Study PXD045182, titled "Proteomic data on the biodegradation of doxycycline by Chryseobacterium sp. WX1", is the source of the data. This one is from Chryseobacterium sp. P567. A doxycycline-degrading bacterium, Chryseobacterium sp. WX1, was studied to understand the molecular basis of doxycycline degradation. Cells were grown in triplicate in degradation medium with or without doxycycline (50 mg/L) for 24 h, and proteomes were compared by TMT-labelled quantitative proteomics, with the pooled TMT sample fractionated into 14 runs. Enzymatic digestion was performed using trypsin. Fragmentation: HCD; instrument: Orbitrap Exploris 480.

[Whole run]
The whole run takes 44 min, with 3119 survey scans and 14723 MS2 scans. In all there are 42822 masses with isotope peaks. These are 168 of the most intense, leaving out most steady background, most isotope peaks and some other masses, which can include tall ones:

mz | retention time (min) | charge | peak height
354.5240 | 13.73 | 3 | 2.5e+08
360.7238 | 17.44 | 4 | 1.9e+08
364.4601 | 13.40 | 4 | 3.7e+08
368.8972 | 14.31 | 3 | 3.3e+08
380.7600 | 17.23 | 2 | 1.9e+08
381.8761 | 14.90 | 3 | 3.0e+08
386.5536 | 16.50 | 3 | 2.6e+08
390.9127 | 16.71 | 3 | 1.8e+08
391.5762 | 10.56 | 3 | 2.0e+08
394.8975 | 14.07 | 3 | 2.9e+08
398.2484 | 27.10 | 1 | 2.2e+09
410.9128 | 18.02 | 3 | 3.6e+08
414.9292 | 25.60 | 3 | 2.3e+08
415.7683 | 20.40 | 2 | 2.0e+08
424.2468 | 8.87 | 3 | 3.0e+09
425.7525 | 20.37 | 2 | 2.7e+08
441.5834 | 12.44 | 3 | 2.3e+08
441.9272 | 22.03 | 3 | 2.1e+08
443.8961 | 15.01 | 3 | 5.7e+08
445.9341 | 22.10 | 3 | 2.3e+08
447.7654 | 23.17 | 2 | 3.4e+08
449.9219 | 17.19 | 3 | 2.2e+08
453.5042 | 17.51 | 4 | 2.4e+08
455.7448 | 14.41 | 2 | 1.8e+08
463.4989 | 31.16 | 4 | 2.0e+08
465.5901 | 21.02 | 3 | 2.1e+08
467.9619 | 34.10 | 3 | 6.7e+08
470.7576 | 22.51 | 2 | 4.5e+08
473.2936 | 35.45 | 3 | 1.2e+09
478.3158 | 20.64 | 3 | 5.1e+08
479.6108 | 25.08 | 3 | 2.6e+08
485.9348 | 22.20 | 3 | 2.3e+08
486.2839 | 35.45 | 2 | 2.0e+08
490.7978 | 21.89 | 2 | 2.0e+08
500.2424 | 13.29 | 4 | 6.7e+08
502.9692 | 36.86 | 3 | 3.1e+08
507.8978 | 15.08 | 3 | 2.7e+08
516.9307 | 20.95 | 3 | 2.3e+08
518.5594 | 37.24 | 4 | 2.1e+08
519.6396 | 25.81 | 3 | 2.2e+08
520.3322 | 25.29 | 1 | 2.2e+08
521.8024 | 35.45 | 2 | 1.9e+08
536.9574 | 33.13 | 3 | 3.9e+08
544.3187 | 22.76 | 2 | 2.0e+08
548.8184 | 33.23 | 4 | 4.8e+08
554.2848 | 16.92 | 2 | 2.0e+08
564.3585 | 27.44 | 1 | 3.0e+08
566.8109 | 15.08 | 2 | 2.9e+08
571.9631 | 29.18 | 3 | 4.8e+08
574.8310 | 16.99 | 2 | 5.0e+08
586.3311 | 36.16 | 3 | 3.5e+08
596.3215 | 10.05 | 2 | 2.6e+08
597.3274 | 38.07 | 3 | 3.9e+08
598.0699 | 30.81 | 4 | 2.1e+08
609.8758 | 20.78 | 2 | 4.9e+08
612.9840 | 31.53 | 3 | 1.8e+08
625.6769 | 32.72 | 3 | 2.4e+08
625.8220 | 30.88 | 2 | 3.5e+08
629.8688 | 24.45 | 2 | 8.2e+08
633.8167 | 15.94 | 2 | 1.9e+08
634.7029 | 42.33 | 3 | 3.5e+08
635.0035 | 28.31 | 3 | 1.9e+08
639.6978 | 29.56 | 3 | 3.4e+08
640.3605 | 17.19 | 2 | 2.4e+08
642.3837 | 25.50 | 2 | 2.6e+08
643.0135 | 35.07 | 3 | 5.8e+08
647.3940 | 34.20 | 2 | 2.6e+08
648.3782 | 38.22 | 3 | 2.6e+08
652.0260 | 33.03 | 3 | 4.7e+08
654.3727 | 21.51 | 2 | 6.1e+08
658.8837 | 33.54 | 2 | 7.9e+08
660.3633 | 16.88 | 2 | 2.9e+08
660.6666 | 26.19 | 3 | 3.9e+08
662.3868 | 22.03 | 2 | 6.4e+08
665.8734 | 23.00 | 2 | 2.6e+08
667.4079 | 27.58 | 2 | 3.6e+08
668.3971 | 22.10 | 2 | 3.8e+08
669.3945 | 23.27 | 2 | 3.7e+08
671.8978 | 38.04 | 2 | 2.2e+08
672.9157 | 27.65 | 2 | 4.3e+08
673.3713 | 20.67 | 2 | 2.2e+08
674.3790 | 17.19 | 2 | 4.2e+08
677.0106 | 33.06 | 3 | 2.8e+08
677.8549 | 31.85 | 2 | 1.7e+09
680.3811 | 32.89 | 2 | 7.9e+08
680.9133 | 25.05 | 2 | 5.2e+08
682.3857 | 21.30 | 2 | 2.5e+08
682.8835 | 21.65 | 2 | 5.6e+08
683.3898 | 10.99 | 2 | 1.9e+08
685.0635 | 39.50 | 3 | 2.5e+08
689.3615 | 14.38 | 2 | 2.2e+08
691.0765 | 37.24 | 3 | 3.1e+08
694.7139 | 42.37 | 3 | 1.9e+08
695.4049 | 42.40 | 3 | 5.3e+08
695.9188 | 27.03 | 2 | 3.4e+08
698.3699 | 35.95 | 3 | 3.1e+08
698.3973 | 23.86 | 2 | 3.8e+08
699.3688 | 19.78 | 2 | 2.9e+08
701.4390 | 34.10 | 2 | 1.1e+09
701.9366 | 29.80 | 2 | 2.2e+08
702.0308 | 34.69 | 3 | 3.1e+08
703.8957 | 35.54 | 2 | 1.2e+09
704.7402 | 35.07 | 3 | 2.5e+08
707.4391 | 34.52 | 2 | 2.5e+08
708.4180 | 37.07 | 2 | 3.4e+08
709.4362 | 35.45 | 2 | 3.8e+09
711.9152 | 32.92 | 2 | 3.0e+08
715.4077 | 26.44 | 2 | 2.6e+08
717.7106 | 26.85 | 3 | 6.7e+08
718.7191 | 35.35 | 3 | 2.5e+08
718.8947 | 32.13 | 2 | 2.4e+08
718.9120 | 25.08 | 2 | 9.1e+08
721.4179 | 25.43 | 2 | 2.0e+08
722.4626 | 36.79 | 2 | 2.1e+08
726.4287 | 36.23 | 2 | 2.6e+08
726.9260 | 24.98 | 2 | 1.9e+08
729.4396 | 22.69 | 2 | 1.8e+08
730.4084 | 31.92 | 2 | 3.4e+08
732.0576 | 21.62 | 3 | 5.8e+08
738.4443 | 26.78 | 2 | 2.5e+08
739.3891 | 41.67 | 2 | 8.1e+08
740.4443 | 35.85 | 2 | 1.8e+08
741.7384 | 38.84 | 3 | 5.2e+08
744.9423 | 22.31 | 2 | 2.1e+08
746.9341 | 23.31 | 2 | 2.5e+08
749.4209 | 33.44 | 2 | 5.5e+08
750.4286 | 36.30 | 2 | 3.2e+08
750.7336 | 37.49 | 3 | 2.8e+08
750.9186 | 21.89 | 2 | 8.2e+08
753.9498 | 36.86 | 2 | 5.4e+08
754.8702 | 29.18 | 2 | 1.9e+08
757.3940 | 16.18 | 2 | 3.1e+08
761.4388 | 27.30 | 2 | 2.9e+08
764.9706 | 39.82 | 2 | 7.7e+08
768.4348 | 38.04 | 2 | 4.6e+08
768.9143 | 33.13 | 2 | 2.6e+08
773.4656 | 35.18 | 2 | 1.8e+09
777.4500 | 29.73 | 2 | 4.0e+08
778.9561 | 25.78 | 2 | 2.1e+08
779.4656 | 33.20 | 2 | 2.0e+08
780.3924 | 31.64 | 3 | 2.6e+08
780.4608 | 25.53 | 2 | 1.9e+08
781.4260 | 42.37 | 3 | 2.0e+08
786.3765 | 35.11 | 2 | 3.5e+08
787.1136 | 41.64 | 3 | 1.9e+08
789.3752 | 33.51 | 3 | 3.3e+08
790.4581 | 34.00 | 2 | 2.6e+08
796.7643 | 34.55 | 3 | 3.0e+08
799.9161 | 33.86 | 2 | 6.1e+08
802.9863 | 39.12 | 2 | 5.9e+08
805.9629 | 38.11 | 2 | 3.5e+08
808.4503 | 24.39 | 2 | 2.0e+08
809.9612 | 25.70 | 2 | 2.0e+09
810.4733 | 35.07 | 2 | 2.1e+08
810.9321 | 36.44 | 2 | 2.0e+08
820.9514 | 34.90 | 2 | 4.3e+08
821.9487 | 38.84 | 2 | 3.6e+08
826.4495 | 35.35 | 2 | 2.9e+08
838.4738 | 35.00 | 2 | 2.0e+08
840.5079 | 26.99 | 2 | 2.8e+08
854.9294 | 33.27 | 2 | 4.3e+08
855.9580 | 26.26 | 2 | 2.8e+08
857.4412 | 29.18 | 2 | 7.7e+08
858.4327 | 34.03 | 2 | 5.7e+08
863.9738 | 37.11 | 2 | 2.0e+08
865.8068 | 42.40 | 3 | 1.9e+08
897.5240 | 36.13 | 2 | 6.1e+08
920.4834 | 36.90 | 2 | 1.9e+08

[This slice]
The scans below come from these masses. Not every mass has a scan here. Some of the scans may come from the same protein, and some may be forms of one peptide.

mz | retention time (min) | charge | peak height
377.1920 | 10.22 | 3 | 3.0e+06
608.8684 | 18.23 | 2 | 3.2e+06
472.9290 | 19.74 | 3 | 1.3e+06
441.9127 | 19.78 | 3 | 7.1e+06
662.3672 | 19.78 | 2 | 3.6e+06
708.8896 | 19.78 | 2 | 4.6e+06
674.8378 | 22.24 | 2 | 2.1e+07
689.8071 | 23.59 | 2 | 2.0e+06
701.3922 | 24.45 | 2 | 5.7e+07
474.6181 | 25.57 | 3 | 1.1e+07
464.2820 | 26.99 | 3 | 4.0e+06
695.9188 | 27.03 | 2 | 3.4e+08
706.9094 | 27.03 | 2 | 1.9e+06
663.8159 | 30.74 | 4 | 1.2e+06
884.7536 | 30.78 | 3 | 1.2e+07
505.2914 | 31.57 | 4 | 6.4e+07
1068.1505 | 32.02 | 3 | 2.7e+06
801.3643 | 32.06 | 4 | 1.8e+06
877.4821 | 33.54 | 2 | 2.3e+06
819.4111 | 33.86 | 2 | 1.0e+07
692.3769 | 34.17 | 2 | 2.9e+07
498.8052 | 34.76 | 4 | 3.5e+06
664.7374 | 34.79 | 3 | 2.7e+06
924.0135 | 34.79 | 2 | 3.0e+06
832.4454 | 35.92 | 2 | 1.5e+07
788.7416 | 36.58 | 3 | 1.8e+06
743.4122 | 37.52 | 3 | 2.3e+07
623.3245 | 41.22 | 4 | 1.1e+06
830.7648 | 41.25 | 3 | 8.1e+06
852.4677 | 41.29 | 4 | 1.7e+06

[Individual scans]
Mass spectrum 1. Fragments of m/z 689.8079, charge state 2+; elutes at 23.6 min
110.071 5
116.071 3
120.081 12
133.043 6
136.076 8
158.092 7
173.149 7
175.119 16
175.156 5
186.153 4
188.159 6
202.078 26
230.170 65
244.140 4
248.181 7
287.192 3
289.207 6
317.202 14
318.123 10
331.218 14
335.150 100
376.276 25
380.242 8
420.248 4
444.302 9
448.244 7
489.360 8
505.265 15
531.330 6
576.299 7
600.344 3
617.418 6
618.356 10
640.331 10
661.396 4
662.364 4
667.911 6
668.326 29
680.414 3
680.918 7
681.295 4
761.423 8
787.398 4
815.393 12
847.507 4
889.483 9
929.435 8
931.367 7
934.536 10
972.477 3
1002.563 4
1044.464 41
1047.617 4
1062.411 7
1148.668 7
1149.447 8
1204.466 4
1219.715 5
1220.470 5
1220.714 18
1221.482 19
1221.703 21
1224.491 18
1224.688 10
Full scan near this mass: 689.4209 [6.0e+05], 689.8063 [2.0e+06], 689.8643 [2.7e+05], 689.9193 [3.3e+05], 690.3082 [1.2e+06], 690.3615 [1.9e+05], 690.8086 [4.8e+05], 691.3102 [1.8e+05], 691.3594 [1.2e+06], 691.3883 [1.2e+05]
Top hit: (tmt)-SMGYFNDC(cam)R (almost certain)
From: N-acetyltransferase (EU348_02720, A0A411DIC6, Chryseobacterium indologenes)
Peak annotations: {"175.119": "y1 +R", "335.150": "y2 +C(cam)", "931.367": "y7", "1062.411": "y8 +M", "317.202": "b1 +(tmt)-S", "448.244": "b2 +M", "505.265": "b3 +G", "668.326": "b4 +Y", "815.393": "b5 +F", "929.435": "b6 +N", "1044.464": "b7 +D", "158.092": "y1-NH3", "318.123": "y2-NH3", "289.207": "a1", "420.248": "a2", "640.331": "a4", "787.398": "a5", "681.295": "precursor-NH3^2+", "120.081": "imm. F", "133.043": "imm. C(cam)", "136.076": "imm. Y", "230.170": "tag ion"}

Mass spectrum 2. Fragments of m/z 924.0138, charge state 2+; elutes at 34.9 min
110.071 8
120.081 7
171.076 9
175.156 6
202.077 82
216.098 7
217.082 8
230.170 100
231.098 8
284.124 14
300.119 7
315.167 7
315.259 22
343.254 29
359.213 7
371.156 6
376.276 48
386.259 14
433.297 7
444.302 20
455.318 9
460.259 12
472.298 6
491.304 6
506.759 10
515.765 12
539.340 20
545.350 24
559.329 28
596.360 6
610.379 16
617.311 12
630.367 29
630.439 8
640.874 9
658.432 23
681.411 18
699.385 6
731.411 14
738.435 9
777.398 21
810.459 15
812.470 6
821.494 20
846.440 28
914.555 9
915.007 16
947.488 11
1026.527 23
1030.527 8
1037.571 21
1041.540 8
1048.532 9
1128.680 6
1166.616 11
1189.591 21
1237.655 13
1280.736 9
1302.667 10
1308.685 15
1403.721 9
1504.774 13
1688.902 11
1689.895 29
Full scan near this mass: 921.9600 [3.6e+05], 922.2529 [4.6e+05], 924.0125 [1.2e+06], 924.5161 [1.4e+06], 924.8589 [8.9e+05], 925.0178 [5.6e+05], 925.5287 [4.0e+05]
Top hit: (tmt)-LTTLYTDEAAYK(tmt) (almost certain)
From: histidine kinase (EU348_17770, A0A411DRG4, Chryseobacterium indologenes)
Peak annotations: {"376.276": "y1 +K(tmt)", "539.340": "y2 +Y", "610.379": "y3 +A", "681.411": "y4 +A", "810.459": "y5 +E", "1026.527": "y7 +TD", "1189.591": "y8 +Y", "1302.667": "y9 +L", "1403.721": "y10 +T", "1504.774": "y11 +T", "343.254": "b1 +(tmt)-L", "444.302": "b2 +T", "545.350": "b3 +T", "658.432": "b4 +L", "821.494": "b5 +Y", "1037.571": "b7 +TD", "1166.616": "b8 +E", "1237.655": "b9 +A", "1308.685": "b10 +A", "315.259": "a1", "630.439": "a4", "915.007": "precursor-H2O^2+", "230.170": "tag ion"}

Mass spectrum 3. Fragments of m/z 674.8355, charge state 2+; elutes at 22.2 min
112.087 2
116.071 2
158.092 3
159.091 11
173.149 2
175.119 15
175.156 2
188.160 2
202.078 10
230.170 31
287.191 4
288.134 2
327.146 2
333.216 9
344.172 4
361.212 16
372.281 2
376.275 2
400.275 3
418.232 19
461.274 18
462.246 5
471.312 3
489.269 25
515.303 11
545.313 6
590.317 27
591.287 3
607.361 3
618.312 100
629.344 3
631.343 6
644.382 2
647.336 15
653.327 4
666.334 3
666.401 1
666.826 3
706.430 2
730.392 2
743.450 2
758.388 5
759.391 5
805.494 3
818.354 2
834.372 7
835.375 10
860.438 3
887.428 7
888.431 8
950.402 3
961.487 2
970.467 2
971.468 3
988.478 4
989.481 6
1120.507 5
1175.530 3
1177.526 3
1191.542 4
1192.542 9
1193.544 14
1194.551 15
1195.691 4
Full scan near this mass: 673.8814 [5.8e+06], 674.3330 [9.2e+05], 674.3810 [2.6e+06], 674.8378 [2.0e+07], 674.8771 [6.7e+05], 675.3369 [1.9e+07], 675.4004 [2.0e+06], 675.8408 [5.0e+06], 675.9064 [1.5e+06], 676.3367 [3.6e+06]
Top hit: (tmt)-GLDNEETWR (almost certain)
From: Ribonucleoside-diphosphate reductase subunit alpha (EU348_05175, A0A411DJS0, Chryseobacterium indologenes)
Peak annotations: {"175.119": "y1 +R", "462.246": "y3 +TW", "591.287": "y4 +E", "834.372": "y6 +NE", "287.191": "b1 +(tmt)-G", "400.275": "b2 +L", "515.303": "b3 +D", "629.344": "b4 +N", "758.388": "b5 +E", "887.428": "b6 +E", "988.478": "b7 +T", "158.092": "y1-NH3", "344.172": "y2-NH3", "970.467": "b7-H2O", "372.281": "a2", "730.392": "a5", "112.087": "imm. R-NH3", "159.091": "imm. W", "230.170": "tag ion"}

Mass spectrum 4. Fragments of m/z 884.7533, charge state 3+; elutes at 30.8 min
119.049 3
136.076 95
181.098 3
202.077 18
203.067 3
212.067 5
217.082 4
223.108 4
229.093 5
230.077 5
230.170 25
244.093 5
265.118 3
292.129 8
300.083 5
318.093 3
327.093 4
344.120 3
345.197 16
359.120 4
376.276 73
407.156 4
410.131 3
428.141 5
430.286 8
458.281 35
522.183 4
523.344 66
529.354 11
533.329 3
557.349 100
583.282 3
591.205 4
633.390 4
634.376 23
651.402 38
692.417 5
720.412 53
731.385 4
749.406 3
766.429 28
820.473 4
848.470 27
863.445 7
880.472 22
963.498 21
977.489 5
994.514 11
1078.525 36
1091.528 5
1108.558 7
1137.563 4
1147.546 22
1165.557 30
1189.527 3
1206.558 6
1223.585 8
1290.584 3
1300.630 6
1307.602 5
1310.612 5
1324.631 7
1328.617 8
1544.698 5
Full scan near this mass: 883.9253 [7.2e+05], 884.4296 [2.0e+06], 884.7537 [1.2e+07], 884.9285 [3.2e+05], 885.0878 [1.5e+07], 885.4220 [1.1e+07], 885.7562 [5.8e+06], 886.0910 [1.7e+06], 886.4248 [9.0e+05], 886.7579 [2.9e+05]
Top hit: (tmt)-DLVYQDDSYTDNNNDQFK(tmt) (almost certain)
From: DUF4403 family protein (EU348_06115, A0A411DKA0, Chryseobacterium indologenes)
Peak annotations: {"376.276": "y1 +K(tmt)", "523.344": "y2 +F", "651.402": "y3 +Q", "766.429": "y4 +D", "880.472": "y5 +N", "994.514": "y6 +N", "1108.558": "y7 +N", "1223.585": "y8 +D", "1324.631": "y9 +T", "345.197": "b1 +(tmt)-D", "458.281": "b2 +L", "557.349": "b3 +V", "720.412": "b4 +Y", "848.470": "b5 +Q", "963.498": "b6 +D", "1078.525": "b7 +D", "1165.557": "b8 +S", "1328.617": "b9 +Y", "1544.698": "b11 +TD", "633.390": "y3-H2O", "634.376": "y3-NH3", "749.406": "y4-NH3", "863.445": "y5-NH3", "977.489": "y6-NH3", "1091.528": "y7-NH3", "1206.558": "y8-NH3", "1307.602": "y9-NH3", "1147.546": "b8-H2O", "1310.612": "b9-H2O", "430.286": "a2", "529.354": "a3", "692.417": "a4", "820.473": "a5", "1137.563": "a8", "1300.630": "a9", "203.067": "int(DS)", "217.082": "int(TD)", "229.093": "int(NN)", "230.077": "int(DN)", "244.093": "int(QD)", "265.118": "int(YT)", "292.129": "int(YQ)", "300.083": "int(DDS-H2O)", "318.093": "int(DDS)", "344.120": "int(DNN)", "359.120": "int(QDD)", "407.156": "int(YQD)", "522.183": "int(YQDD)", "136.076": "imm. Y", "230.170": "tag ion"}

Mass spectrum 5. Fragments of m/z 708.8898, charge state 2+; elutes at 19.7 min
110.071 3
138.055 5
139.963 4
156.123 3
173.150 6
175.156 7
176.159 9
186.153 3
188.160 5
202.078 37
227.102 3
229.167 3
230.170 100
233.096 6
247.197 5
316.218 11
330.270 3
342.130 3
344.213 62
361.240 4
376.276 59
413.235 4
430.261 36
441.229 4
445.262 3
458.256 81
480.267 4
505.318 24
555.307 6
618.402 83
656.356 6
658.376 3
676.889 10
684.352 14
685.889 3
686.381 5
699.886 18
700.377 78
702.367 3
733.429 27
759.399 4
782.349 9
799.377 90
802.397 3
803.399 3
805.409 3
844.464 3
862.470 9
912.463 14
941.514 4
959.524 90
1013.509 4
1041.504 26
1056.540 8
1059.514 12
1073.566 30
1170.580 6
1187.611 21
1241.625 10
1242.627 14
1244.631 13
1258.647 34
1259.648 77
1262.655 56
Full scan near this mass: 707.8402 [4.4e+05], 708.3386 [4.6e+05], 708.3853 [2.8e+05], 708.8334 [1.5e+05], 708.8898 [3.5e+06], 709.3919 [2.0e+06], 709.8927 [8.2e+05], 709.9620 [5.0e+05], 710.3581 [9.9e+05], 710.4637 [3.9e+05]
Top hit: (tmt)-NNPEDLEK(tmt) (almost certain)
From: Pantothenate synthetase (panC, A0A411DPY2, Chryseobacterium indologenes)
Peak annotations: {"376.276": "y1 +K(tmt)", "505.318": "y2 +E", "618.402": "y3 +L", "733.429": "y4 +D", "862.470": "y5 +E", "959.524": "y6 +P", "480.267": "y6^2+", "1073.566": "y7 +N", "344.213": "b1 +(tmt)-N", "458.256": "b2 +N", "555.307": "b3 +P", "684.352": "b4 +E", "799.377": "b5 +D", "912.463": "b6 +L", "1041.504": "b7 +E", "844.464": "y5-H2O", "941.514": "y6-H2O", "1056.540": "y7-NH3", "441.229": "b2-NH3", "782.349": "b5-NH3", "316.218": "a1", "430.261": "a2", "656.356": "a4", "1013.509": "a7", "699.886": "precursor-H2O^2+", "700.377": "precursor-NH3^2+", "227.102": "int(PE)", "342.130": "int(PED)", "230.170": "tag ion"}

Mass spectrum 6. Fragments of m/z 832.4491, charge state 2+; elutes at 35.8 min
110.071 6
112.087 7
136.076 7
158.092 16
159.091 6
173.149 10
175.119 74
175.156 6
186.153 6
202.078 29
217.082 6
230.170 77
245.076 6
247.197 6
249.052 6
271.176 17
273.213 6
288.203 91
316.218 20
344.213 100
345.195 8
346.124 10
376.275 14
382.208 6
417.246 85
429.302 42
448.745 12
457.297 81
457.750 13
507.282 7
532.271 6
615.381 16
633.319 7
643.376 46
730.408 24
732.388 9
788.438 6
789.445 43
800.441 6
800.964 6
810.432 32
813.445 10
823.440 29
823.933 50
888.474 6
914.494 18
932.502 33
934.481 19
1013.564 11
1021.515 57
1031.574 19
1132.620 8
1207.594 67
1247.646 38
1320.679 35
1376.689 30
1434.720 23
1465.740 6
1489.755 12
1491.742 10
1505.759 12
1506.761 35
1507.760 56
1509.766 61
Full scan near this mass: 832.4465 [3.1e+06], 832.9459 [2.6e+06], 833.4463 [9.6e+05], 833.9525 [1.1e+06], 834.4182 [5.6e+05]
Top hit: (tmt)-NLWSTTVTDELR (almost certain)
From: Alkaline phosphatase family protein (EG352_09845, A0A5R9PKB0, Chryseobacterium indologenes)
Peak annotations: {"175.119": "y1 +R", "288.203": "y2 +L", "417.246": "y3 +E", "532.271": "y4 +D", "633.319": "y5 +T", "732.388": "y6 +V", "934.481": "y8 +TT", "1021.515": "y9 +S", "1207.594": "y10 +W", "1320.679": "y11 +L", "344.213": "b1 +(tmt)-N", "457.297": "b2 +L", "643.376": "b3 +W", "730.408": "b4 +S", "932.502": "b6 +TT", "1031.574": "b7 +V", "1132.620": "b8 +T", "1247.646": "b9 +D", "1376.689": "b10 +E", "158.092": "y1-NH3", "271.176": "y2-NH3", "813.445": "b5-H2O", "914.494": "b6-H2O", "1013.564": "b7-H2O", "316.218": "a1", "429.302": "a2", "615.381": "a3", "823.440": "precursor-H2O^2+", "823.933": "precursor-NH3^2+", "217.082": "int(TD)", "245.076": "int(DE)", "346.124": "int(TDE)", "112.087": "imm. R-NH3", "159.091": "imm. W", "230.170": "tag ion"}

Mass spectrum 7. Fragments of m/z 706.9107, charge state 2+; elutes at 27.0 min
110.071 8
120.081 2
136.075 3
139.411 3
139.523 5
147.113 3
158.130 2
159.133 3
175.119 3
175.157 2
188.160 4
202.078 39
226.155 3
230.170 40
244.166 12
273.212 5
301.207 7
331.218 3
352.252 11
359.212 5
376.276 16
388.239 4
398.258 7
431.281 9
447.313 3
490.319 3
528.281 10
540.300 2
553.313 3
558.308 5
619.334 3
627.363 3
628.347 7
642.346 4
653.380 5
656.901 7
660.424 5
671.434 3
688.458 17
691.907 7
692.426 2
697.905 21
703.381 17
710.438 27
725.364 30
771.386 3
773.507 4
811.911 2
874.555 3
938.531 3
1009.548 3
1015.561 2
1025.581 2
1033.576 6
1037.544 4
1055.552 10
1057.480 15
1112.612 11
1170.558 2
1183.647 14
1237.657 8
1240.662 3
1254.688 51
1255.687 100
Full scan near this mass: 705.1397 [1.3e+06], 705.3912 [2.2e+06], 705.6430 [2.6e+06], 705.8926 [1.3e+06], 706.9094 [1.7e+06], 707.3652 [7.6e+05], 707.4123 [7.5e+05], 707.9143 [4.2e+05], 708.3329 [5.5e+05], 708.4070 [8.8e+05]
Top hit: (tmt)-ASSLDQIAK(tmt) with a sodium ion in place of a proton (+21.982 Da); the site is not settled (highly likely)
From: Periplasmic chaperone PpiD (EU348_13335, A0A411DP82, Chryseobacterium indologenes)
Peak annotations: {"376.276": "y1 +K(tmt)", "447.313": "y2 +A", "688.458": "y4 +QI", "1025.581": "y7 +SLD(na)", "1112.612": "y8 +S", "301.207": "b1 +(tmt)-A", "388.239": "b2 +S", "725.364": "b5 +SLD(na)", "1037.544": "b8 +QIA", "671.434": "y4-NH3", "273.212": "a1", "1009.548": "a8", "697.905": "precursor-H2O^2+", "230.170": "tag ion"}

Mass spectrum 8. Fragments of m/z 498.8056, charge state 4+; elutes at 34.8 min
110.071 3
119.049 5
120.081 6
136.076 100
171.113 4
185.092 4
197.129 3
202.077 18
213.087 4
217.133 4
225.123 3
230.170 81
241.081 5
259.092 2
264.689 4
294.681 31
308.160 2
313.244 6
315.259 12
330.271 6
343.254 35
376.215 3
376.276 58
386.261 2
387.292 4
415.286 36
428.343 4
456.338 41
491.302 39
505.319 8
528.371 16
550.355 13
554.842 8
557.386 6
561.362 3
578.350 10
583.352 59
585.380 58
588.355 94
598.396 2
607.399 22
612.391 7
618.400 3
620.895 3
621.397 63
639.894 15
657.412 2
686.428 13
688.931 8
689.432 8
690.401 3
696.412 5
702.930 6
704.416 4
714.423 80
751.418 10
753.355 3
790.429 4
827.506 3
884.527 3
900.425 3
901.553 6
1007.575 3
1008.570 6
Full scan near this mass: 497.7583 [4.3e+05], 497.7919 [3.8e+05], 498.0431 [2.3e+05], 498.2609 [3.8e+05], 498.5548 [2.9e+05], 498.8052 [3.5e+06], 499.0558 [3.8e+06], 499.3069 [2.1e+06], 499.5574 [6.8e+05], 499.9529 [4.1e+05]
Top hit: (tmt)-IIEELGK(tmt)YPDK(tmt) (almost certain)
From: Phosphate ABC transporter substrate-binding protein (EU348_01940, A0A411DHZ2, Chryseobacterium indologenes)
Peak annotations: {"376.276": "y1 +K(tmt)", "491.302": "y2 +D", "588.355": "y3 +P", "294.681": "y3^2+", "751.418": "y4 +Y", "376.215": "y4^2+", "554.842": "y5^2+ +K(tmt)", "583.352": "y6^2+ +G", "639.894": "y7^2+ +L", "704.416": "y8^2+ +E", "343.254": "b1 +(tmt)-I", "456.338": "b2 +I", "585.380": "b3 +E", "714.423": "b4 +E", "827.506": "b5 +L", "884.527": "b6 +G", "621.397": "b7^2+ +K(tmt)", "702.930": "b8^2+ +Y", "696.412": "b4-H2O", "612.391": "b7-H2O^2+", "315.259": "a1", "428.343": "a2", "557.386": "a3", "686.428": "a4", "171.113": "int(LG)", "185.092": "int(PD-CO)", "213.087": "int(PD)", "241.081": "int(EE-H2O)", "259.092": "int(EE)", "387.292": "int(GK(tmt)-CO)", "415.286": "int(GK(tmt))", "528.371": "int(LGK(tmt))", "578.350": "int(GK(tmt)Y)", "657.412": "int(ELGK(tmt))", "136.076": "imm. Y", "230.170": "tag ion"}

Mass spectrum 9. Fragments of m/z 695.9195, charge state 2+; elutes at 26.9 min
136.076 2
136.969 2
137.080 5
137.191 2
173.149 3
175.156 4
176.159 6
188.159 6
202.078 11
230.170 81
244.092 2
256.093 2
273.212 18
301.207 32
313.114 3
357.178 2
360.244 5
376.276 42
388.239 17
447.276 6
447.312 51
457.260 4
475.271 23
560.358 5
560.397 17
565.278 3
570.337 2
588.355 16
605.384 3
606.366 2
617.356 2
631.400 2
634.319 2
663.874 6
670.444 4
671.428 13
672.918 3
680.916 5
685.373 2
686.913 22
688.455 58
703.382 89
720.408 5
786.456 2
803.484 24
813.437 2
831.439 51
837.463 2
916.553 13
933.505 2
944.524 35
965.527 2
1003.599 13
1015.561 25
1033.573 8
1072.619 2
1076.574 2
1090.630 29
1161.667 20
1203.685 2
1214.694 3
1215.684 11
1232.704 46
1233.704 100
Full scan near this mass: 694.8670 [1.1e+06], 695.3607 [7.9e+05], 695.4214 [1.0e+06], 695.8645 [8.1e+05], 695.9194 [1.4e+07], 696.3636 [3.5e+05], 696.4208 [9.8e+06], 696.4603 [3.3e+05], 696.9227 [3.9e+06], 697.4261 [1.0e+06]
Relative to scan 7, the neutral mass is about 21.98 Da lighter. Shared peaks include scan 7's b1, b2, y1, y2 and y4. Moved by the same mass: that scan's b5 to 703.382, b8 to 1015.561, y7 to 1003.599, y8 to 1090.630.
Top hit: (tmt)-ASSLDQIAK(tmt) (almost certain)
From: Periplasmic chaperone PpiD (EU348_13335, A0A411DP82, Chryseobacterium indologenes)
Peak annotations: {"376.276": "y1 +K(tmt)", "447.312": "y2 +A", "560.397": "y3 +I", "688.455": "y4 +Q", "803.484": "y5 +D", "1003.599": "y7 +SL", "1090.630": "y8 +S", "301.207": "b1 +(tmt)-A", "388.239": "b2 +S", "475.271": "b3 +S", "588.355": "b4 +L", "703.382": "b5 +D", "831.439": "b6 +Q", "944.524": "b7 +I", "1015.561": "b8 +A", "670.444": "y4-H2O", "671.428": "y4-NH3", "786.456": "y5-NH3", "1072.619": "y8-H2O", "457.260": "b3-H2O", "685.373": "b5-H2O", "813.437": "b6-H2O", "273.212": "a1", "360.244": "a2", "447.276": "a3", "560.358": "a4", "686.913": "precursor-H2O^2+", "244.092": "int(DQ)", "357.178": "int(LDQ)", "230.170": "tag ion"}

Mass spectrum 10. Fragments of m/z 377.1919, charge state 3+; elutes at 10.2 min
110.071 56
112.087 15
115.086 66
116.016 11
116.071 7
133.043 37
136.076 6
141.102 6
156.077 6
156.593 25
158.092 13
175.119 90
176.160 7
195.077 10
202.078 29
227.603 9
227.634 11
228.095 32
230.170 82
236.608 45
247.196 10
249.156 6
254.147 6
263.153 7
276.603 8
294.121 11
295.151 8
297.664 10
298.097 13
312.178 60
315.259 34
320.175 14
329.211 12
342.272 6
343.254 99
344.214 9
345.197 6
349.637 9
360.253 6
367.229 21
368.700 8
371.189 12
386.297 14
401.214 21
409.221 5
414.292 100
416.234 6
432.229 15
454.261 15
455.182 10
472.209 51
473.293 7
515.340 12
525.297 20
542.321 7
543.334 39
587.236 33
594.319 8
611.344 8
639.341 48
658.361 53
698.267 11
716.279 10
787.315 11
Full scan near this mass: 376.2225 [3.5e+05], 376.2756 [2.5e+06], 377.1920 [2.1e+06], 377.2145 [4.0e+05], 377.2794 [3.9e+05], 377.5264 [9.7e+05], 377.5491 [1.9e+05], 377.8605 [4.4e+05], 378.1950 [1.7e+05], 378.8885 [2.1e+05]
Top hit: (tmt)-IAEDC(cam)HR (almost certain)
From: beta-N-acetylhexosaminidase (EG352_17800, A0AAD1DW46, Chryseobacterium indologenes)
Peak annotations: {"175.119": "y1 +R", "312.178": "y2 +H", "156.593": "y2^2+", "472.209": "y3 +C(cam)", "236.608": "y3^2+", "587.236": "y4 +D", "294.121": "y4^2+", "716.279": "y5 +E", "787.315": "y6 +A", "343.254": "b1 +(tmt)-I", "414.292": "b2 +A", "543.334": "b3 +E", "658.361": "b4 +D", "158.092": "y1-NH3", "295.151": "y2-NH3", "455.182": "y3-NH3", "228.095": "y3-NH3^2+", "698.267": "y5-H2O", "349.637": "y5-H2O^2+", "315.259": "a1", "386.297": "a2", "515.340": "a3", "371.189": "precursor-H2O^3+", "298.097": "int(C(cam)H)", "110.071": "imm. H", "112.087": "imm. R-NH3", "133.043": "imm. C(cam)", "230.170": "tag ion"}

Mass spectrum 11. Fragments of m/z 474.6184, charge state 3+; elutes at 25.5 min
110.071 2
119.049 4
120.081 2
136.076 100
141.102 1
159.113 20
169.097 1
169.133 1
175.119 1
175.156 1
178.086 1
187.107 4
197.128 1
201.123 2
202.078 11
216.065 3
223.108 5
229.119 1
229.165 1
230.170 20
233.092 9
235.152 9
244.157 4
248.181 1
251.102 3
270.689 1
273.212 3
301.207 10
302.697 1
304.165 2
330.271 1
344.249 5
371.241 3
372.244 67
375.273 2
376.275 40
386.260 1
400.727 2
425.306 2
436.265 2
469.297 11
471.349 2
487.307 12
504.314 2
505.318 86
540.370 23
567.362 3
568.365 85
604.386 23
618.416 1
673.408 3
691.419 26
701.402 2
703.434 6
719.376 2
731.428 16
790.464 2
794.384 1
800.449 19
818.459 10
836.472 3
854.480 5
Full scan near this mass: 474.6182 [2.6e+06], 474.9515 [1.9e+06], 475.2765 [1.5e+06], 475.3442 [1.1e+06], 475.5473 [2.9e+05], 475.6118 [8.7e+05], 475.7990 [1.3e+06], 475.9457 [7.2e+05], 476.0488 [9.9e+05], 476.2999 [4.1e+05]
Top hit: (tmt)-AAPVYSVEK(tmt) (almost certain)
From: Lipoprotein (EU348_16555, A0A411DQV2, Chryseobacterium indologenes)
Peak annotations: {"376.275": "y1 +K(tmt)", "505.318": "y2 +E", "604.386": "y3 +V", "302.697": "y3^2+", "691.419": "y4 +S", "854.480": "y5 +Y", "301.207": "b1 +(tmt)-A", "372.244": "b2 +A", "469.297": "b3 +P", "568.365": "b4 +V", "731.428": "b5 +Y", "818.459": "b6 +S", "487.307": "y2-H2O", "244.157": "y2-H2O^2+", "673.408": "y4-H2O", "836.472": "y5-H2O", "800.449": "b6-H2O", "273.212": "a1", "344.249": "a2", "540.370": "a4", "703.434": "a5", "790.464": "a6", "141.102": "int(AP-CO)", "159.113": "int(SV-CO)", "169.097": "int(AP)", "169.133": "int(PV-CO)", "187.107": "int(SV)", "197.128": "int(PV)", "201.123": "int(VE-CO)", "223.108": "int(YS-CO)", "229.119": "int(VE)", "233.092": "int(YS-H2O)", "251.102": "int(YS)", "136.076": "imm. Y", "230.170": "tag ion"}

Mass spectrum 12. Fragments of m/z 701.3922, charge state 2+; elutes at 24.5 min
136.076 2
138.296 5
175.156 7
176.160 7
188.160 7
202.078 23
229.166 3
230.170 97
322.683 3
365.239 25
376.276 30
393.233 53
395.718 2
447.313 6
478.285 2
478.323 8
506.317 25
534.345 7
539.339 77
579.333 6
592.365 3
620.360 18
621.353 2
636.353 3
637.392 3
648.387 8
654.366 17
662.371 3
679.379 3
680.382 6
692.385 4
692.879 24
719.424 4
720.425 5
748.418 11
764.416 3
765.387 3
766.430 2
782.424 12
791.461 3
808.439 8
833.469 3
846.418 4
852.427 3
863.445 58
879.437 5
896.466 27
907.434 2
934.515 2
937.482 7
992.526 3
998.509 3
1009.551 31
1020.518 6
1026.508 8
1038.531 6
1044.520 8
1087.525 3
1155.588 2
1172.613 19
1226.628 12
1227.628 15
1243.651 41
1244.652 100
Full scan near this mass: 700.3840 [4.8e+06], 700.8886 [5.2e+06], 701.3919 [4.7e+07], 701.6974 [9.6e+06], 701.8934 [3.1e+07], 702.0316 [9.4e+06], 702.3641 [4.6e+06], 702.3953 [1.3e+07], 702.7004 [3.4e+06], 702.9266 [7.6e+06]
Top hit: (tmt)-YLNQDYK(tmt) (almost certain)
From: histidine kinase (EU348_17770, A0A411DRG4, Chryseobacterium indologenes)
Peak annotations: {"376.276": "y1 +K(tmt)", "539.339": "y2 +Y", "654.366": "y3 +D", "782.424": "y4 +Q", "896.466": "y5 +N", "1009.551": "y6 +L", "393.233": "b1 +(tmt)-Y", "506.317": "b2 +L", "620.360": "b3 +N", "748.418": "b4 +Q", "863.445": "b5 +D", "1026.508": "b6 +Y", "636.353": "y3-H2O", "764.416": "y4-H2O", "879.437": "y5-NH3", "992.526": "y6-NH3", "846.418": "b5-NH3", "365.239": "a1", "478.323": "a2", "592.365": "a3", "720.425": "a4", "998.509": "a6", "692.385": "precursor-H2O^2+", "692.879": "precursor-NH3^2+", "136.076": "imm. Y", "230.170": "tag ion"}
Looks chimeric with: (tmt)-TFTTQETMTNANSAK(tmt), 3+, precursor 701.70. Ions: y2 447.313, b2 478.285, y3 534.345, b3 579.333, y4 648.387, b4 680.382, y5 719.424, b5 808.439, y6 833.469, y7 934.515, b6 937.482, b7 1038.531

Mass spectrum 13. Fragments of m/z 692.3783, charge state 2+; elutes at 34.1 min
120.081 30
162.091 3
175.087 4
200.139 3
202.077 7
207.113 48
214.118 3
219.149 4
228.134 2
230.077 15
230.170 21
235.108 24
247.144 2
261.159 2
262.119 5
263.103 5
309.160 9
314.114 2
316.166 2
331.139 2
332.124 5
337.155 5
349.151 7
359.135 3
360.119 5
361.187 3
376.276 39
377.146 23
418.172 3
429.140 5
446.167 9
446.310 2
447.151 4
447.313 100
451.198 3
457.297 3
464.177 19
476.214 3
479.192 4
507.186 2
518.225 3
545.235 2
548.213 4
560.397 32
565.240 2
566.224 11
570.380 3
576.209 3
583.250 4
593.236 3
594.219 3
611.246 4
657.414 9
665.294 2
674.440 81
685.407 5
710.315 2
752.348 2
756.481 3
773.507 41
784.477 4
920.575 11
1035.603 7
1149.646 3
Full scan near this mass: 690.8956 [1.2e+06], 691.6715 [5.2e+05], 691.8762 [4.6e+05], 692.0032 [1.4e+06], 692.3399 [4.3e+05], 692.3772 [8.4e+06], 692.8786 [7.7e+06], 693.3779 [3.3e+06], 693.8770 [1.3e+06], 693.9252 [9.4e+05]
Top hit: SFNDFVNIAK(tmt) (almost certain)
From: Periplasmic chaperone PpiD (EU348_13335, A0A411DP82, Chryseobacterium indologenes)
Peak annotations: {"376.276": "y1 +K(tmt)", "447.313": "y2 +A", "560.397": "y3 +I", "674.440": "y4 +N", "773.507": "y5 +V", "920.575": "y6 +F", "1035.603": "y7 +D", "1149.646": "y8 +N", "235.108": "b2 +SF", "349.151": "b3 +N", "464.177": "b4 +D", "611.246": "b5 +F", "710.315": "b6 +V", "657.414": "y4-NH3", "756.481": "y5-NH3", "331.139": "b3-H2O", "332.124": "b3-NH3", "446.167": "b4-H2O", "447.151": "b4-NH3", "593.236": "b5-H2O", "594.219": "b5-NH3", "207.113": "a2", "583.250": "a5", "200.139": "int(NI-CO)", "214.118": "int(VN)", "219.149": "int(FV-CO)", "228.134": "int(NI)", "230.077": "int(ND)", "247.144": "int(FV)", "262.119": "int(FN)", "263.103": "int(DF)", "361.187": "int(FVN)", "377.146": "int(FND)", "476.214": "int(NDFV)", "120.081": "imm. F", "230.170": "tag ion"}

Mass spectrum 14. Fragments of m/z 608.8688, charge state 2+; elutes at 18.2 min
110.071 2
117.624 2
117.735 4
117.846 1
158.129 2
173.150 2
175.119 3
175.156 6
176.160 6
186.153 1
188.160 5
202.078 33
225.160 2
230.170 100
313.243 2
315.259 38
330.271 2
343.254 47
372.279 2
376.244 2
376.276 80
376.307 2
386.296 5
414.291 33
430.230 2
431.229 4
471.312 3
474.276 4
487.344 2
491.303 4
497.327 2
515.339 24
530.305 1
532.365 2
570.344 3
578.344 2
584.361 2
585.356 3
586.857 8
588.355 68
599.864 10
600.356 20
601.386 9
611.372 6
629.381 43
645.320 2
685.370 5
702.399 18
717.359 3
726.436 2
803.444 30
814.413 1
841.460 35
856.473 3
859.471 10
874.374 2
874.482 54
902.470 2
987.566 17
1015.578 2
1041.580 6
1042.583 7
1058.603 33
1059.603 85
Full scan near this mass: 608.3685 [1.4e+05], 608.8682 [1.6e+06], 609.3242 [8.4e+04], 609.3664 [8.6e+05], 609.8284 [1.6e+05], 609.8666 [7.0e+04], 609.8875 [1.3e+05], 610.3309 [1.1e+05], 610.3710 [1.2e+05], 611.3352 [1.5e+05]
Top hit: (tmt)-IATNPDK(tmt) (almost certain)
From: histidine kinase (EU348_17770, A0A411DRG4, Chryseobacterium indologenes)
Peak annotations: {"376.276": "y1 +K(tmt)", "491.303": "y2 +D", "588.355": "y3 +P", "702.399": "y4 +N", "803.444": "y5 +T", "874.482": "y6 +A", "343.254": "b1 +(tmt)-I", "414.291": "b2 +A", "515.339": "b3 +T", "629.381": "b4 +N", "726.436": "b5 +P", "841.460": "b6 +D", "474.276": "y2-NH3", "570.344": "y3-H2O", "685.370": "y4-NH3", "856.473": "y6-H2O", "497.327": "b3-H2O", "611.372": "b4-H2O", "315.259": "a1", "386.296": "a2", "487.344": "a3", "601.386": "a4", "599.864": "precursor-H2O^2+", "600.356": "precursor-NH3^2+", "230.170": "tag ion"}

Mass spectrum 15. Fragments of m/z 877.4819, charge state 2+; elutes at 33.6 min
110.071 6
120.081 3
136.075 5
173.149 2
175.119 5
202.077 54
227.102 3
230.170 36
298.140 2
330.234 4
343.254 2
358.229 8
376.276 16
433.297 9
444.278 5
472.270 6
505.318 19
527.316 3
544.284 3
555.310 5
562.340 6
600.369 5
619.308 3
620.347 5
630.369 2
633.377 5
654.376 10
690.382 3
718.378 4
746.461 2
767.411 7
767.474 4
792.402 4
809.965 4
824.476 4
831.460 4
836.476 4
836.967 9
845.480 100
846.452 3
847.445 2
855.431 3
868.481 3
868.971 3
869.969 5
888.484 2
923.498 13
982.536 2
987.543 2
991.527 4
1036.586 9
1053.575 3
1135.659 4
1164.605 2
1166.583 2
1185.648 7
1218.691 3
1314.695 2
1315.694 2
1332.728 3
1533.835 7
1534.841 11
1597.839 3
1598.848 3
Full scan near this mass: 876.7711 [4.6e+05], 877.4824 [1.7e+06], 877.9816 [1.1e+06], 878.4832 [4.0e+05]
Top hit: (tmt)-QNM(ox)VIGVFDEK(tmt) (almost certain)
From: Cytochrome c oxidase accessory protein CcoG (ccoG, A0A411DLJ7, Chryseobacterium indologenes)
Peak annotations: {"376.276": "y1 +K(tmt)", "505.318": "y2 +E", "620.347": "y3 +D", "767.411": "y4 +F", "923.498": "y6 +GV", "1036.586": "y7 +I", "1135.659": "y8 +V", "358.229": "b1 +(tmt)-Q", "472.270": "b2 +N", "619.308": "b3 +M(ox)", "718.378": "b4 +V", "831.460": "b5 +I", "888.484": "b6 +G", "987.543": "b7 +V", "1218.691": "y9-CH4SO", "1332.728": "y10-CH4SO", "555.310": "b3-CH4SO", "654.376": "b4-CH4SO", "1185.648": "b9-CH4SO", "1314.695": "b10-CH4SO", "330.234": "a1", "444.278": "a2", "690.382": "a4", "845.480": "precursor-CH4SO^2+", "868.481": "precursor-H2O^2+", "868.971": "precursor-NH3^2+", "120.081": "imm. F", "230.170": "tag ion", "1315.694": "b10-CH4SO isotope"}

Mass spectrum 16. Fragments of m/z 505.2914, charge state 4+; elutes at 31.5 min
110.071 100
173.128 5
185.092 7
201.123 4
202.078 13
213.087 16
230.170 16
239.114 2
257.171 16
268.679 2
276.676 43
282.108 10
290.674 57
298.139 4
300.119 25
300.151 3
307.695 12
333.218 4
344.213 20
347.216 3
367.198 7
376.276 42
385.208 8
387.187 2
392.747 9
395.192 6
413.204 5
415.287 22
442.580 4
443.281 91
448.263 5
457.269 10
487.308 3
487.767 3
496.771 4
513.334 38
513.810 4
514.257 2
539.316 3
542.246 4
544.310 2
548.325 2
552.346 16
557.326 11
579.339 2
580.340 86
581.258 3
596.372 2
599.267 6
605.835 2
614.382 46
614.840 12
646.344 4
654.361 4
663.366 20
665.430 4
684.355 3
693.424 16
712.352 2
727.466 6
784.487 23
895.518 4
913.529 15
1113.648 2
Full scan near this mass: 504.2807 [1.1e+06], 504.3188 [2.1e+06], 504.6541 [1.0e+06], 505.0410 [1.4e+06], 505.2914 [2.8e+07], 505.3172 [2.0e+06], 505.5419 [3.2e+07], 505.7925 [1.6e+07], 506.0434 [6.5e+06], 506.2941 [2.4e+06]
Top hit: (tmt)-NVHIPDSIEGITHK(tmt) (almost certain)
From: Ribonucleoside-diphosphate reductase subunit alpha (EU348_05175, A0A411DJS0, Chryseobacterium indologenes)
Peak annotations: {"376.276": "y1 +K(tmt)", "513.334": "y2 +H", "257.171": "y2^2+", "614.382": "y3 +T", "307.695": "y3^2+", "727.466": "y4 +I", "784.487": "y5 +G", "392.747": "y5^2+", "913.529": "y6 +E", "457.269": "y6^2+", "513.810": "y7^2+ +I", "1113.648": "y8 +S", "557.326": "y8^2+", "614.840": "y9^2+ +D", "663.366": "y10^2+ +P", "442.580": "y10^3+", "344.213": "b1 +(tmt)-N", "443.281": "b2 +V", "580.340": "b3 +H", "290.674": "b3^2+", "693.424": "b4 +I", "347.216": "b4^2+", "496.771": "b7^2+ +PDS", "646.344": "b10^2+ +IEG", "596.372": "y3-H2O", "895.518": "y6-H2O", "448.263": "y6-H2O^2+", "548.325": "y8-H2O^2+", "605.835": "y9-H2O^2+", "654.361": "y10-H2O^2+", "487.767": "b7-H2O^2+", "544.310": "b8-H2O^2+", "415.287": "a2", "552.346": "a3", "665.430": "a4", "173.128": "int(SI-CO)", "185.092": "int(PD-CO)", "201.123": "int(SI)", "213.087": "int(PD)", "239.114": "int(TH)", "282.108": "int(PDS-H2O)", "300.119": "int(PDS)", "387.187": "int(SIEG)", "413.204": "int(IPDS)", "542.246": "int(PDSIE)", "599.267": "int(PDSIEG)", "110.071": "imm. H", "230.170": "tag ion"}

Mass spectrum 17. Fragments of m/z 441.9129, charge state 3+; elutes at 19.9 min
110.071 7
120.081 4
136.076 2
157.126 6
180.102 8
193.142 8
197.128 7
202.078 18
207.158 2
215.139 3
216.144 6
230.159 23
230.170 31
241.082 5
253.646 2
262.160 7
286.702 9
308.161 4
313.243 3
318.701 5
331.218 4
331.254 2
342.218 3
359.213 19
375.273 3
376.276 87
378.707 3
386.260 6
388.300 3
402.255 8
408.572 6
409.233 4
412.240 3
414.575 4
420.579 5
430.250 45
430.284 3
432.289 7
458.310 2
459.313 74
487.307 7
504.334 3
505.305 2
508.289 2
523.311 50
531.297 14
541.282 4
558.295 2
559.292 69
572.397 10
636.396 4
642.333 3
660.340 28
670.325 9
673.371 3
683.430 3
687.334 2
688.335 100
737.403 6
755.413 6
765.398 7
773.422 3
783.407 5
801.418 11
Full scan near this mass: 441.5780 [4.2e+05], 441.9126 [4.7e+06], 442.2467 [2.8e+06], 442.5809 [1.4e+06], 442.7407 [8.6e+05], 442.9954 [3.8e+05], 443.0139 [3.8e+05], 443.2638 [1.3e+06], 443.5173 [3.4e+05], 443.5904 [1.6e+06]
Top hit: (tmt)-EAEELM(ox)K(tmt) (almost certain)
From: Periplasmic chaperone PpiD (EU348_13335, A0A411DP82, Chryseobacterium indologenes)
Peak annotations: {"376.276": "y1 +K(tmt)", "523.311": "y2 +M(ox)", "262.160": "y2^2+", "636.396": "y3 +L", "318.701": "y3^2+", "359.213": "b1 +(tmt)-E", "430.250": "b2 +A", "559.292": "b3 +E", "688.335": "b4 +E", "801.418": "b5 +L", "459.313": "y2-CH4SO", "230.159": "y2-CH4SO^2+", "253.646": "y2-NH3^2+", "572.397": "y3-CH4SO", "286.702": "y3-CH4SO^2+", "412.240": "b2-H2O", "541.282": "b3-H2O", "670.325": "b4-H2O", "783.407": "b5-H2O", "331.218": "a1", "402.255": "a2", "531.297": "a3", "660.340": "a4", "773.422": "a5", "420.579": "precursor-CH4SO^3+", "230.170": "tag ion"}

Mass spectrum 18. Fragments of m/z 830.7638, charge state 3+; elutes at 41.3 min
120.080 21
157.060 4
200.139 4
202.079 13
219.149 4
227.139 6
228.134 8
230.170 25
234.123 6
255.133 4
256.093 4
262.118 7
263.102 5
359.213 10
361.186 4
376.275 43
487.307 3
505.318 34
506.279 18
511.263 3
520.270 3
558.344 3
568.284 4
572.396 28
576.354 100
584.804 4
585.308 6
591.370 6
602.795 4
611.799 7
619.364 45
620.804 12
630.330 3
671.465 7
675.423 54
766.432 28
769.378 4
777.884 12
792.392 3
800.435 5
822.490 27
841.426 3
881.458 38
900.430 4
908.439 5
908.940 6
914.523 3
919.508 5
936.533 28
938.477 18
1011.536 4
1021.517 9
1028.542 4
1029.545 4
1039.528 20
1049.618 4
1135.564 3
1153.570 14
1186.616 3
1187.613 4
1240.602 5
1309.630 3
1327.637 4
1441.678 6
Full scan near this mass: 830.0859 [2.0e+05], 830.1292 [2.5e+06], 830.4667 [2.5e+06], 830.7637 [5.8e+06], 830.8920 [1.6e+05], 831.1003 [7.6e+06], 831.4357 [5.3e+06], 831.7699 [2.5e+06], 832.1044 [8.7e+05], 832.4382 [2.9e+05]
Top hit: (tmt)-EFIFDGTNSSNLNFVAEK(tmt) (highly likely)
From: Phosphate ABC transporter substrate-binding protein (EU348_01940, A0A411DHZ2, Chryseobacterium indologenes)
Peak annotations: {"376.275": "y1 +K(tmt)", "505.318": "y2 +E", "576.354": "y3 +A", "675.423": "y4 +V", "822.490": "y5 +F", "936.533": "y6 +N", "1049.618": "y7 +L", "359.213": "b1 +(tmt)-E", "506.279": "b2 +F", "619.364": "b3 +I", "766.432": "b4 +F", "881.458": "b5 +D", "938.477": "b6 +G", "1039.528": "b7 +T", "1153.570": "b8 +N", "1240.602": "b9 +S", "1327.637": "b10 +S", "1441.678": "b11 +N", "487.307": "y2-H2O", "558.344": "y3-H2O", "919.508": "y6-NH3", "1021.517": "b7-H2O", "1135.564": "b8-H2O", "1309.630": "b10-H2O", "591.370": "a3", "1011.536": "a7", "200.139": "int(NL-CO)", "228.134": "int(NL)", "234.123": "int(NF-CO)", "262.118": "int(NF)", "263.102": "int(FD)", "361.186": "int(NFV)", "120.080": "imm. F", "230.170": "tag ion"}

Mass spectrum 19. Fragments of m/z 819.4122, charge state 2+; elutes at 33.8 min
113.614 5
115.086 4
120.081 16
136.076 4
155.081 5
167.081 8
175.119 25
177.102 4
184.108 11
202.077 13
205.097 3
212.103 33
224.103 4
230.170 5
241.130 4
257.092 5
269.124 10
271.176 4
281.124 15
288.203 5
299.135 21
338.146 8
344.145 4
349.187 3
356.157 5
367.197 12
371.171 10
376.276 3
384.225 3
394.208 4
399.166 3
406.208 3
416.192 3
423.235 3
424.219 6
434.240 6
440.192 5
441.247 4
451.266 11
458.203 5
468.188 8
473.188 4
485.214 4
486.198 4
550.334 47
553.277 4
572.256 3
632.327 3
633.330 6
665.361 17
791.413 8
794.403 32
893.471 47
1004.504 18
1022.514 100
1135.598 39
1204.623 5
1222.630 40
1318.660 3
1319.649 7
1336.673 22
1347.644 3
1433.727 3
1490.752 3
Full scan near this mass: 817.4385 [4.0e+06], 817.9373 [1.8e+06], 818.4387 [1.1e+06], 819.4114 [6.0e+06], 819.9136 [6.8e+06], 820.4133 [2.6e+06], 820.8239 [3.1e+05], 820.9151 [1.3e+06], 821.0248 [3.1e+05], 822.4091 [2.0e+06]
Top hit: FGPNSIEVEDVYIR (about even); alternatively FGPNSIEVEDVYLR (about even)
From: Alkaline phosphatase family protein (EG352_09845, A0A5R9PKB0, Chryseobacterium indologenes)
Peak annotations (first sequence): {"175.119": "y1 +R", "288.203": "y2 +I", "451.266": "y3 +Y", "550.334": "y4 +V", "665.361": "y5 +D", "794.403": "y6 +E", "893.471": "y7 +V", "1022.514": "y8 +E", "1135.598": "y9 +I", "1222.630": "y10 +S", "1336.673": "y11 +N", "1433.727": "y12 +P", "1490.752": "y13 +G", "205.097": "b2 +FG", "416.192": "b4 +PN", "271.176": "y2-NH3", "434.240": "y3-NH3", "1004.504": "y8-H2O", "1204.623": "y10-H2O", "1318.660": "y11-H2O", "1319.649": "y11-NH3", "399.166": "b4-NH3", "485.214": "b5-H2O", "486.198": "b5-NH3", "177.102": "a2", "155.081": "int(GP)", "184.108": "int(PN-CO)", "212.103": "int(PN)", "269.124": "int(GPN)", "281.124": "int(PNS-H2O)", "299.135": "int(PNS)", "344.145": "int(VED)", "356.157": "int(GPNS)", "473.188": "int(EVED)", "120.081": "imm. F", "136.076": "imm. Y"}

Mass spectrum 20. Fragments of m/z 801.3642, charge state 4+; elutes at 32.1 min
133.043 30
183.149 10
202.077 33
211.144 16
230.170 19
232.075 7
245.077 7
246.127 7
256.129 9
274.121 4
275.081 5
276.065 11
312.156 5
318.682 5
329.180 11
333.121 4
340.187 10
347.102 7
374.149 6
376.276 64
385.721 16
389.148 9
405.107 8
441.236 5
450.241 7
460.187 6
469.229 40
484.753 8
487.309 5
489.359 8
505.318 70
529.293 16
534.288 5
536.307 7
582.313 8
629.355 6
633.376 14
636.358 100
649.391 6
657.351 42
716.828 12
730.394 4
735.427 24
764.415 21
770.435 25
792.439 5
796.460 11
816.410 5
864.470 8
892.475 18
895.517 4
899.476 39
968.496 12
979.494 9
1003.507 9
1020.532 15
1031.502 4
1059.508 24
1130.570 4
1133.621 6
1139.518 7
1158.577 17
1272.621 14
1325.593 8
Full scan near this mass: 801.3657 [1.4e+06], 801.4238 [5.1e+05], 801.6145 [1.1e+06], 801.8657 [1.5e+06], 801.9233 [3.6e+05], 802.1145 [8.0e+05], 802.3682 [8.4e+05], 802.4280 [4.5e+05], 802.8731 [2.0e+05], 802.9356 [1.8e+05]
Top hit: (tmt)-NGQQLEC(cam)VNC(cam)TAC(cam)IDAC(cam)DEVMEK(tmt) (almost certain)
From: Cytochrome c oxidase accessory protein CcoG (ccoG, A0A411DLJ7, Chryseobacterium indologenes)
Peak annotations: {"376.276": "y1 +K(tmt)", "505.318": "y2 +E", "636.358": "y3 +M", "318.682": "y3^2+", "735.427": "y4 +V", "864.470": "y5 +E", "979.494": "y6 +D", "1139.518": "y7 +C(cam)", "1325.593": "y9 +DA", "529.293": "b3 +(tmt)-NGQ", "657.351": "b4 +Q", "770.435": "b5 +L", "899.476": "b6 +E", "1059.508": "b7 +C(cam)", "1158.577": "b8 +V", "1272.621": "b9 +N", "487.309": "y2-H2O", "629.355": "a4", "232.075": "int(AC(cam))", "245.077": "int(DE)", "246.127": "int(C(cam)I-CO)", "274.121": "int(C(cam)I)", "275.081": "int(NC(cam))", "276.065": "int(C(cam)D)", "333.121": "int(C(cam)TA)", "347.102": "int(DAC(cam))", "374.149": "int(C(cam)VN)", "389.148": "int(EC(cam)V)", "405.107": "int(C(cam)DE)", "460.187": "int(AC(cam)ID)", "133.043": "imm. C(cam)", "230.170": "tag ion"}

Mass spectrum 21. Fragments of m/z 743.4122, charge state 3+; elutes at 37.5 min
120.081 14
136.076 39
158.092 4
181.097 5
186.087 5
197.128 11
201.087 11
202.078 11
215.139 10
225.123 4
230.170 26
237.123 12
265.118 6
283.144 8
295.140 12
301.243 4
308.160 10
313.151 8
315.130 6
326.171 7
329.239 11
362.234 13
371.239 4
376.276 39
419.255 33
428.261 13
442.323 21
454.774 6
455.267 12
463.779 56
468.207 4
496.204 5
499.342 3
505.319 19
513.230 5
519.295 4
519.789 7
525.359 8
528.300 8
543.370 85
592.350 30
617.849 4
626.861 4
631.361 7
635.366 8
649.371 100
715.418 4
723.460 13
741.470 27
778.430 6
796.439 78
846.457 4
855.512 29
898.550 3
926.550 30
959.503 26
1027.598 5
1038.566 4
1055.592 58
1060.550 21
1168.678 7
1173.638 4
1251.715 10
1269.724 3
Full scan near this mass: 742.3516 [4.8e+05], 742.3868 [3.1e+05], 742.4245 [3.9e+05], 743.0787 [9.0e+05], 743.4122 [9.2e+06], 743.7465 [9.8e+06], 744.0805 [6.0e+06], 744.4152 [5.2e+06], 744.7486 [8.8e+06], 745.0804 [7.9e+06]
Top hit: (tmt)-VITPTNAEITYFGSEK(tmt) (almost certain)
From: Cytochrome c oxidase accessory protein CcoG (ccoG, A0A411DLJ7, Chryseobacterium indologenes)
Peak annotations: {"376.276": "y1 +K(tmt)", "505.319": "y2 +E", "592.350": "y3 +S", "649.371": "y4 +G", "796.439": "y5 +F", "959.503": "y6 +Y", "1060.550": "y7 +T", "1173.638": "y8 +I", "329.239": "b1 +(tmt)-V", "442.323": "b2 +I", "543.370": "b3 +T", "741.470": "b5 +PT", "855.512": "b6 +N", "926.550": "b7 +A", "1055.592": "b8 +E", "1168.678": "b9 +I", "1269.724": "b10 +T", "631.361": "y4-H2O", "778.430": "y5-H2O", "525.359": "b3-H2O", "723.460": "b5-H2O", "1038.566": "b8-NH3", "1251.715": "b10-H2O", "301.243": "a1", "898.550": "a7", "1027.598": "a8", "158.092": "int(NA-CO)", "186.087": "int(NA)", "197.128": "int(IT-H2O)", "201.087": "int(AE)", "215.139": "int(IT)", "237.123": "int(TY-CO)", "265.118": "int(TY)", "295.140": "int(PTN-H2O)", "313.151": "int(PTN)", "315.130": "int(NAE)", "513.230": "int(PTNAE)", "120.081": "imm. F", "136.076": "imm. Y", "230.170": "tag ion"}

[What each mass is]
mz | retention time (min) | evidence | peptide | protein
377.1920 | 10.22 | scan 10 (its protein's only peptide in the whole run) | (tmt)-IAEDC(cam)HR | beta-N-acetylhexosaminidase (A0AAD1DW46) (rests on one peptide)
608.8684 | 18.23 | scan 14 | (tmt)-IATNPDK(tmt) | histidine kinase (A0A411DRG4)
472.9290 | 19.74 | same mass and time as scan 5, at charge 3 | (tmt)-NNPEDLEK(tmt) | panC
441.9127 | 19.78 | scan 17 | (tmt)-EAEELM(ox)K(tmt) | Periplasmic chaperone PpiD (A0A411DP82)
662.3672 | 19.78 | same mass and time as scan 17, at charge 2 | (tmt)-EAEELM(ox)K(tmt) | Periplasmic chaperone PpiD (A0A411DP82)
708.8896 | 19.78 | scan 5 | (tmt)-NNPEDLEK(tmt) | panC
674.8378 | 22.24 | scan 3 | (tmt)-GLDNEETWR | Ribonucleoside-diphosphate reductase subunit alpha (A0A411DJS0)
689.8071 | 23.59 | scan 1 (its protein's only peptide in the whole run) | (tmt)-SMGYFNDC(cam)R | N-acetyltransferase (A0A411DIC6) (rests on one peptide)
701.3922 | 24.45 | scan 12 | (tmt)-YLNQDYK(tmt) | histidine kinase (A0A411DRG4)
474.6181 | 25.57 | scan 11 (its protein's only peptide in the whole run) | (tmt)-AAPVYSVEK(tmt) | Lipoprotein (A0A411DQV2) (rests on one peptide)
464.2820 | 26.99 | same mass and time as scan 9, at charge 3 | (tmt)-ASSLDQIAK(tmt) | Periplasmic chaperone PpiD (A0A411DP82)
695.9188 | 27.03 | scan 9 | (tmt)-ASSLDQIAK(tmt) | Periplasmic chaperone PpiD (A0A411DP82)
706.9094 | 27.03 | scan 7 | (tmt)-ASSLDQIAK(tmt) with a sodium ion in place of a proton (+21.982 Da); the site is not settled | Periplasmic chaperone PpiD (A0A411DP82)
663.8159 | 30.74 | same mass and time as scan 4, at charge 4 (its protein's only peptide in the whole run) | (tmt)-DLVYQDDSYTDNNNDQFK(tmt) | DUF4403 family protein (A0A411DKA0) (rests on one peptide)
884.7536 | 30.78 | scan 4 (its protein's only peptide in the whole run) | (tmt)-DLVYQDDSYTDNNNDQFK(tmt) | DUF4403 family protein (A0A411DKA0) (rests on one peptide)
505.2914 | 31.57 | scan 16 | (tmt)-NVHIPDSIEGITHK(tmt) | Ribonucleoside-diphosphate reductase subunit alpha (A0A411DJS0)
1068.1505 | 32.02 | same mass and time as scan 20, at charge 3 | (tmt)-NGQQLEC(cam)VNC(cam)TAC(cam)IDAC(cam)DEVMEK(tmt) | ccoG
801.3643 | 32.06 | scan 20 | (tmt)-NGQQLEC(cam)VNC(cam)TAC(cam)IDAC(cam)DEVMEK(tmt) | ccoG
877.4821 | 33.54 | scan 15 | (tmt)-QNM(ox)VIGVFDEK(tmt) | ccoG
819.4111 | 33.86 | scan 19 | FGPNSIEVEDVYIR (I or L uncertain) | Alkaline phosphatase family protein (A0A5R9PKB0)
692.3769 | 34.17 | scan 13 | SFNDFVNIAK(tmt) | Periplasmic chaperone PpiD (A0A411DP82)
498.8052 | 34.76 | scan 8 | (tmt)-IIEELGK(tmt)YPDK(tmt) | Phosphate ABC transporter substrate-binding protein (A0A411DHZ2)
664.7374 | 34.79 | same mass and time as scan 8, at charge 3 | (tmt)-IIEELGK(tmt)YPDK(tmt) | Phosphate ABC transporter substrate-binding protein (A0A411DHZ2)
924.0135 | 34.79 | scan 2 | (tmt)-LTTLYTDEAAYK(tmt) | histidine kinase (A0A411DRG4)
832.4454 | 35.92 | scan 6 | (tmt)-NLWSTTVTDELR | Alkaline phosphatase family protein (A0A5R9PKB0)
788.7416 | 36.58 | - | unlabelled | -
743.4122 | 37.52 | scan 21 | (tmt)-VITPTNAEITYFGSEK(tmt) | ccoG
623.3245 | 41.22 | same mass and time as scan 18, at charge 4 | (tmt)-EFIFDGTNSSNLNFVAEK(tmt) | Phosphate ABC transporter substrate-binding protein (A0A411DHZ2)
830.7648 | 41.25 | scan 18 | (tmt)-EFIFDGTNSSNLNFVAEK(tmt) | Phosphate ABC transporter substrate-binding protein (A0A411DHZ2)
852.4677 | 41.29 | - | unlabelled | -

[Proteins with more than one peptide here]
- Scans 2, 12 and 14: 3 peptides of histidine kinase (EU348_17770, A0A411DRG4, Chryseobacterium indologenes). These scans cover residues 62-68, 121-132 and 320-326 of its 514 residues.
- Scans 3 and 16: 2 peptides of Ribonucleoside-diphosphate reductase subunit alpha (EU348_05175, A0A411DJS0, Chryseobacterium indologenes). These scans cover residues 85-98 and 441-449 of its 552 residues.
- Scans 6 and 19: 2 peptides of Alkaline phosphatase family protein (EG352_09845, A0A5R9PKB0, Chryseobacterium indologenes). These scans cover residues 138-149 and 313-326 of its 548 residues.
- Scans 7, 9, 13 and 17: 3 peptides of Periplasmic chaperone PpiD (EU348_13335, A0A411DP82, Chryseobacterium indologenes). These scans cover residues 183-189, 490-499 and 599-607 of its 717 residues.
- Scans 8 and 18: 2 peptides of Phosphate ABC transporter substrate-binding protein (EU348_01940, A0A411DHZ2, Chryseobacterium indologenes). These scans cover residues 144-161 and 180-190 of its 290 residues.
- Scans 15, 20 and 21: 3 peptides of Cytochrome c oxidase accessory protein CcoG (ccoG, A0A411DLJ7, Chryseobacterium indologenes). These scans cover residues 294-316, 409-424 and 451-461 of its 480 residues.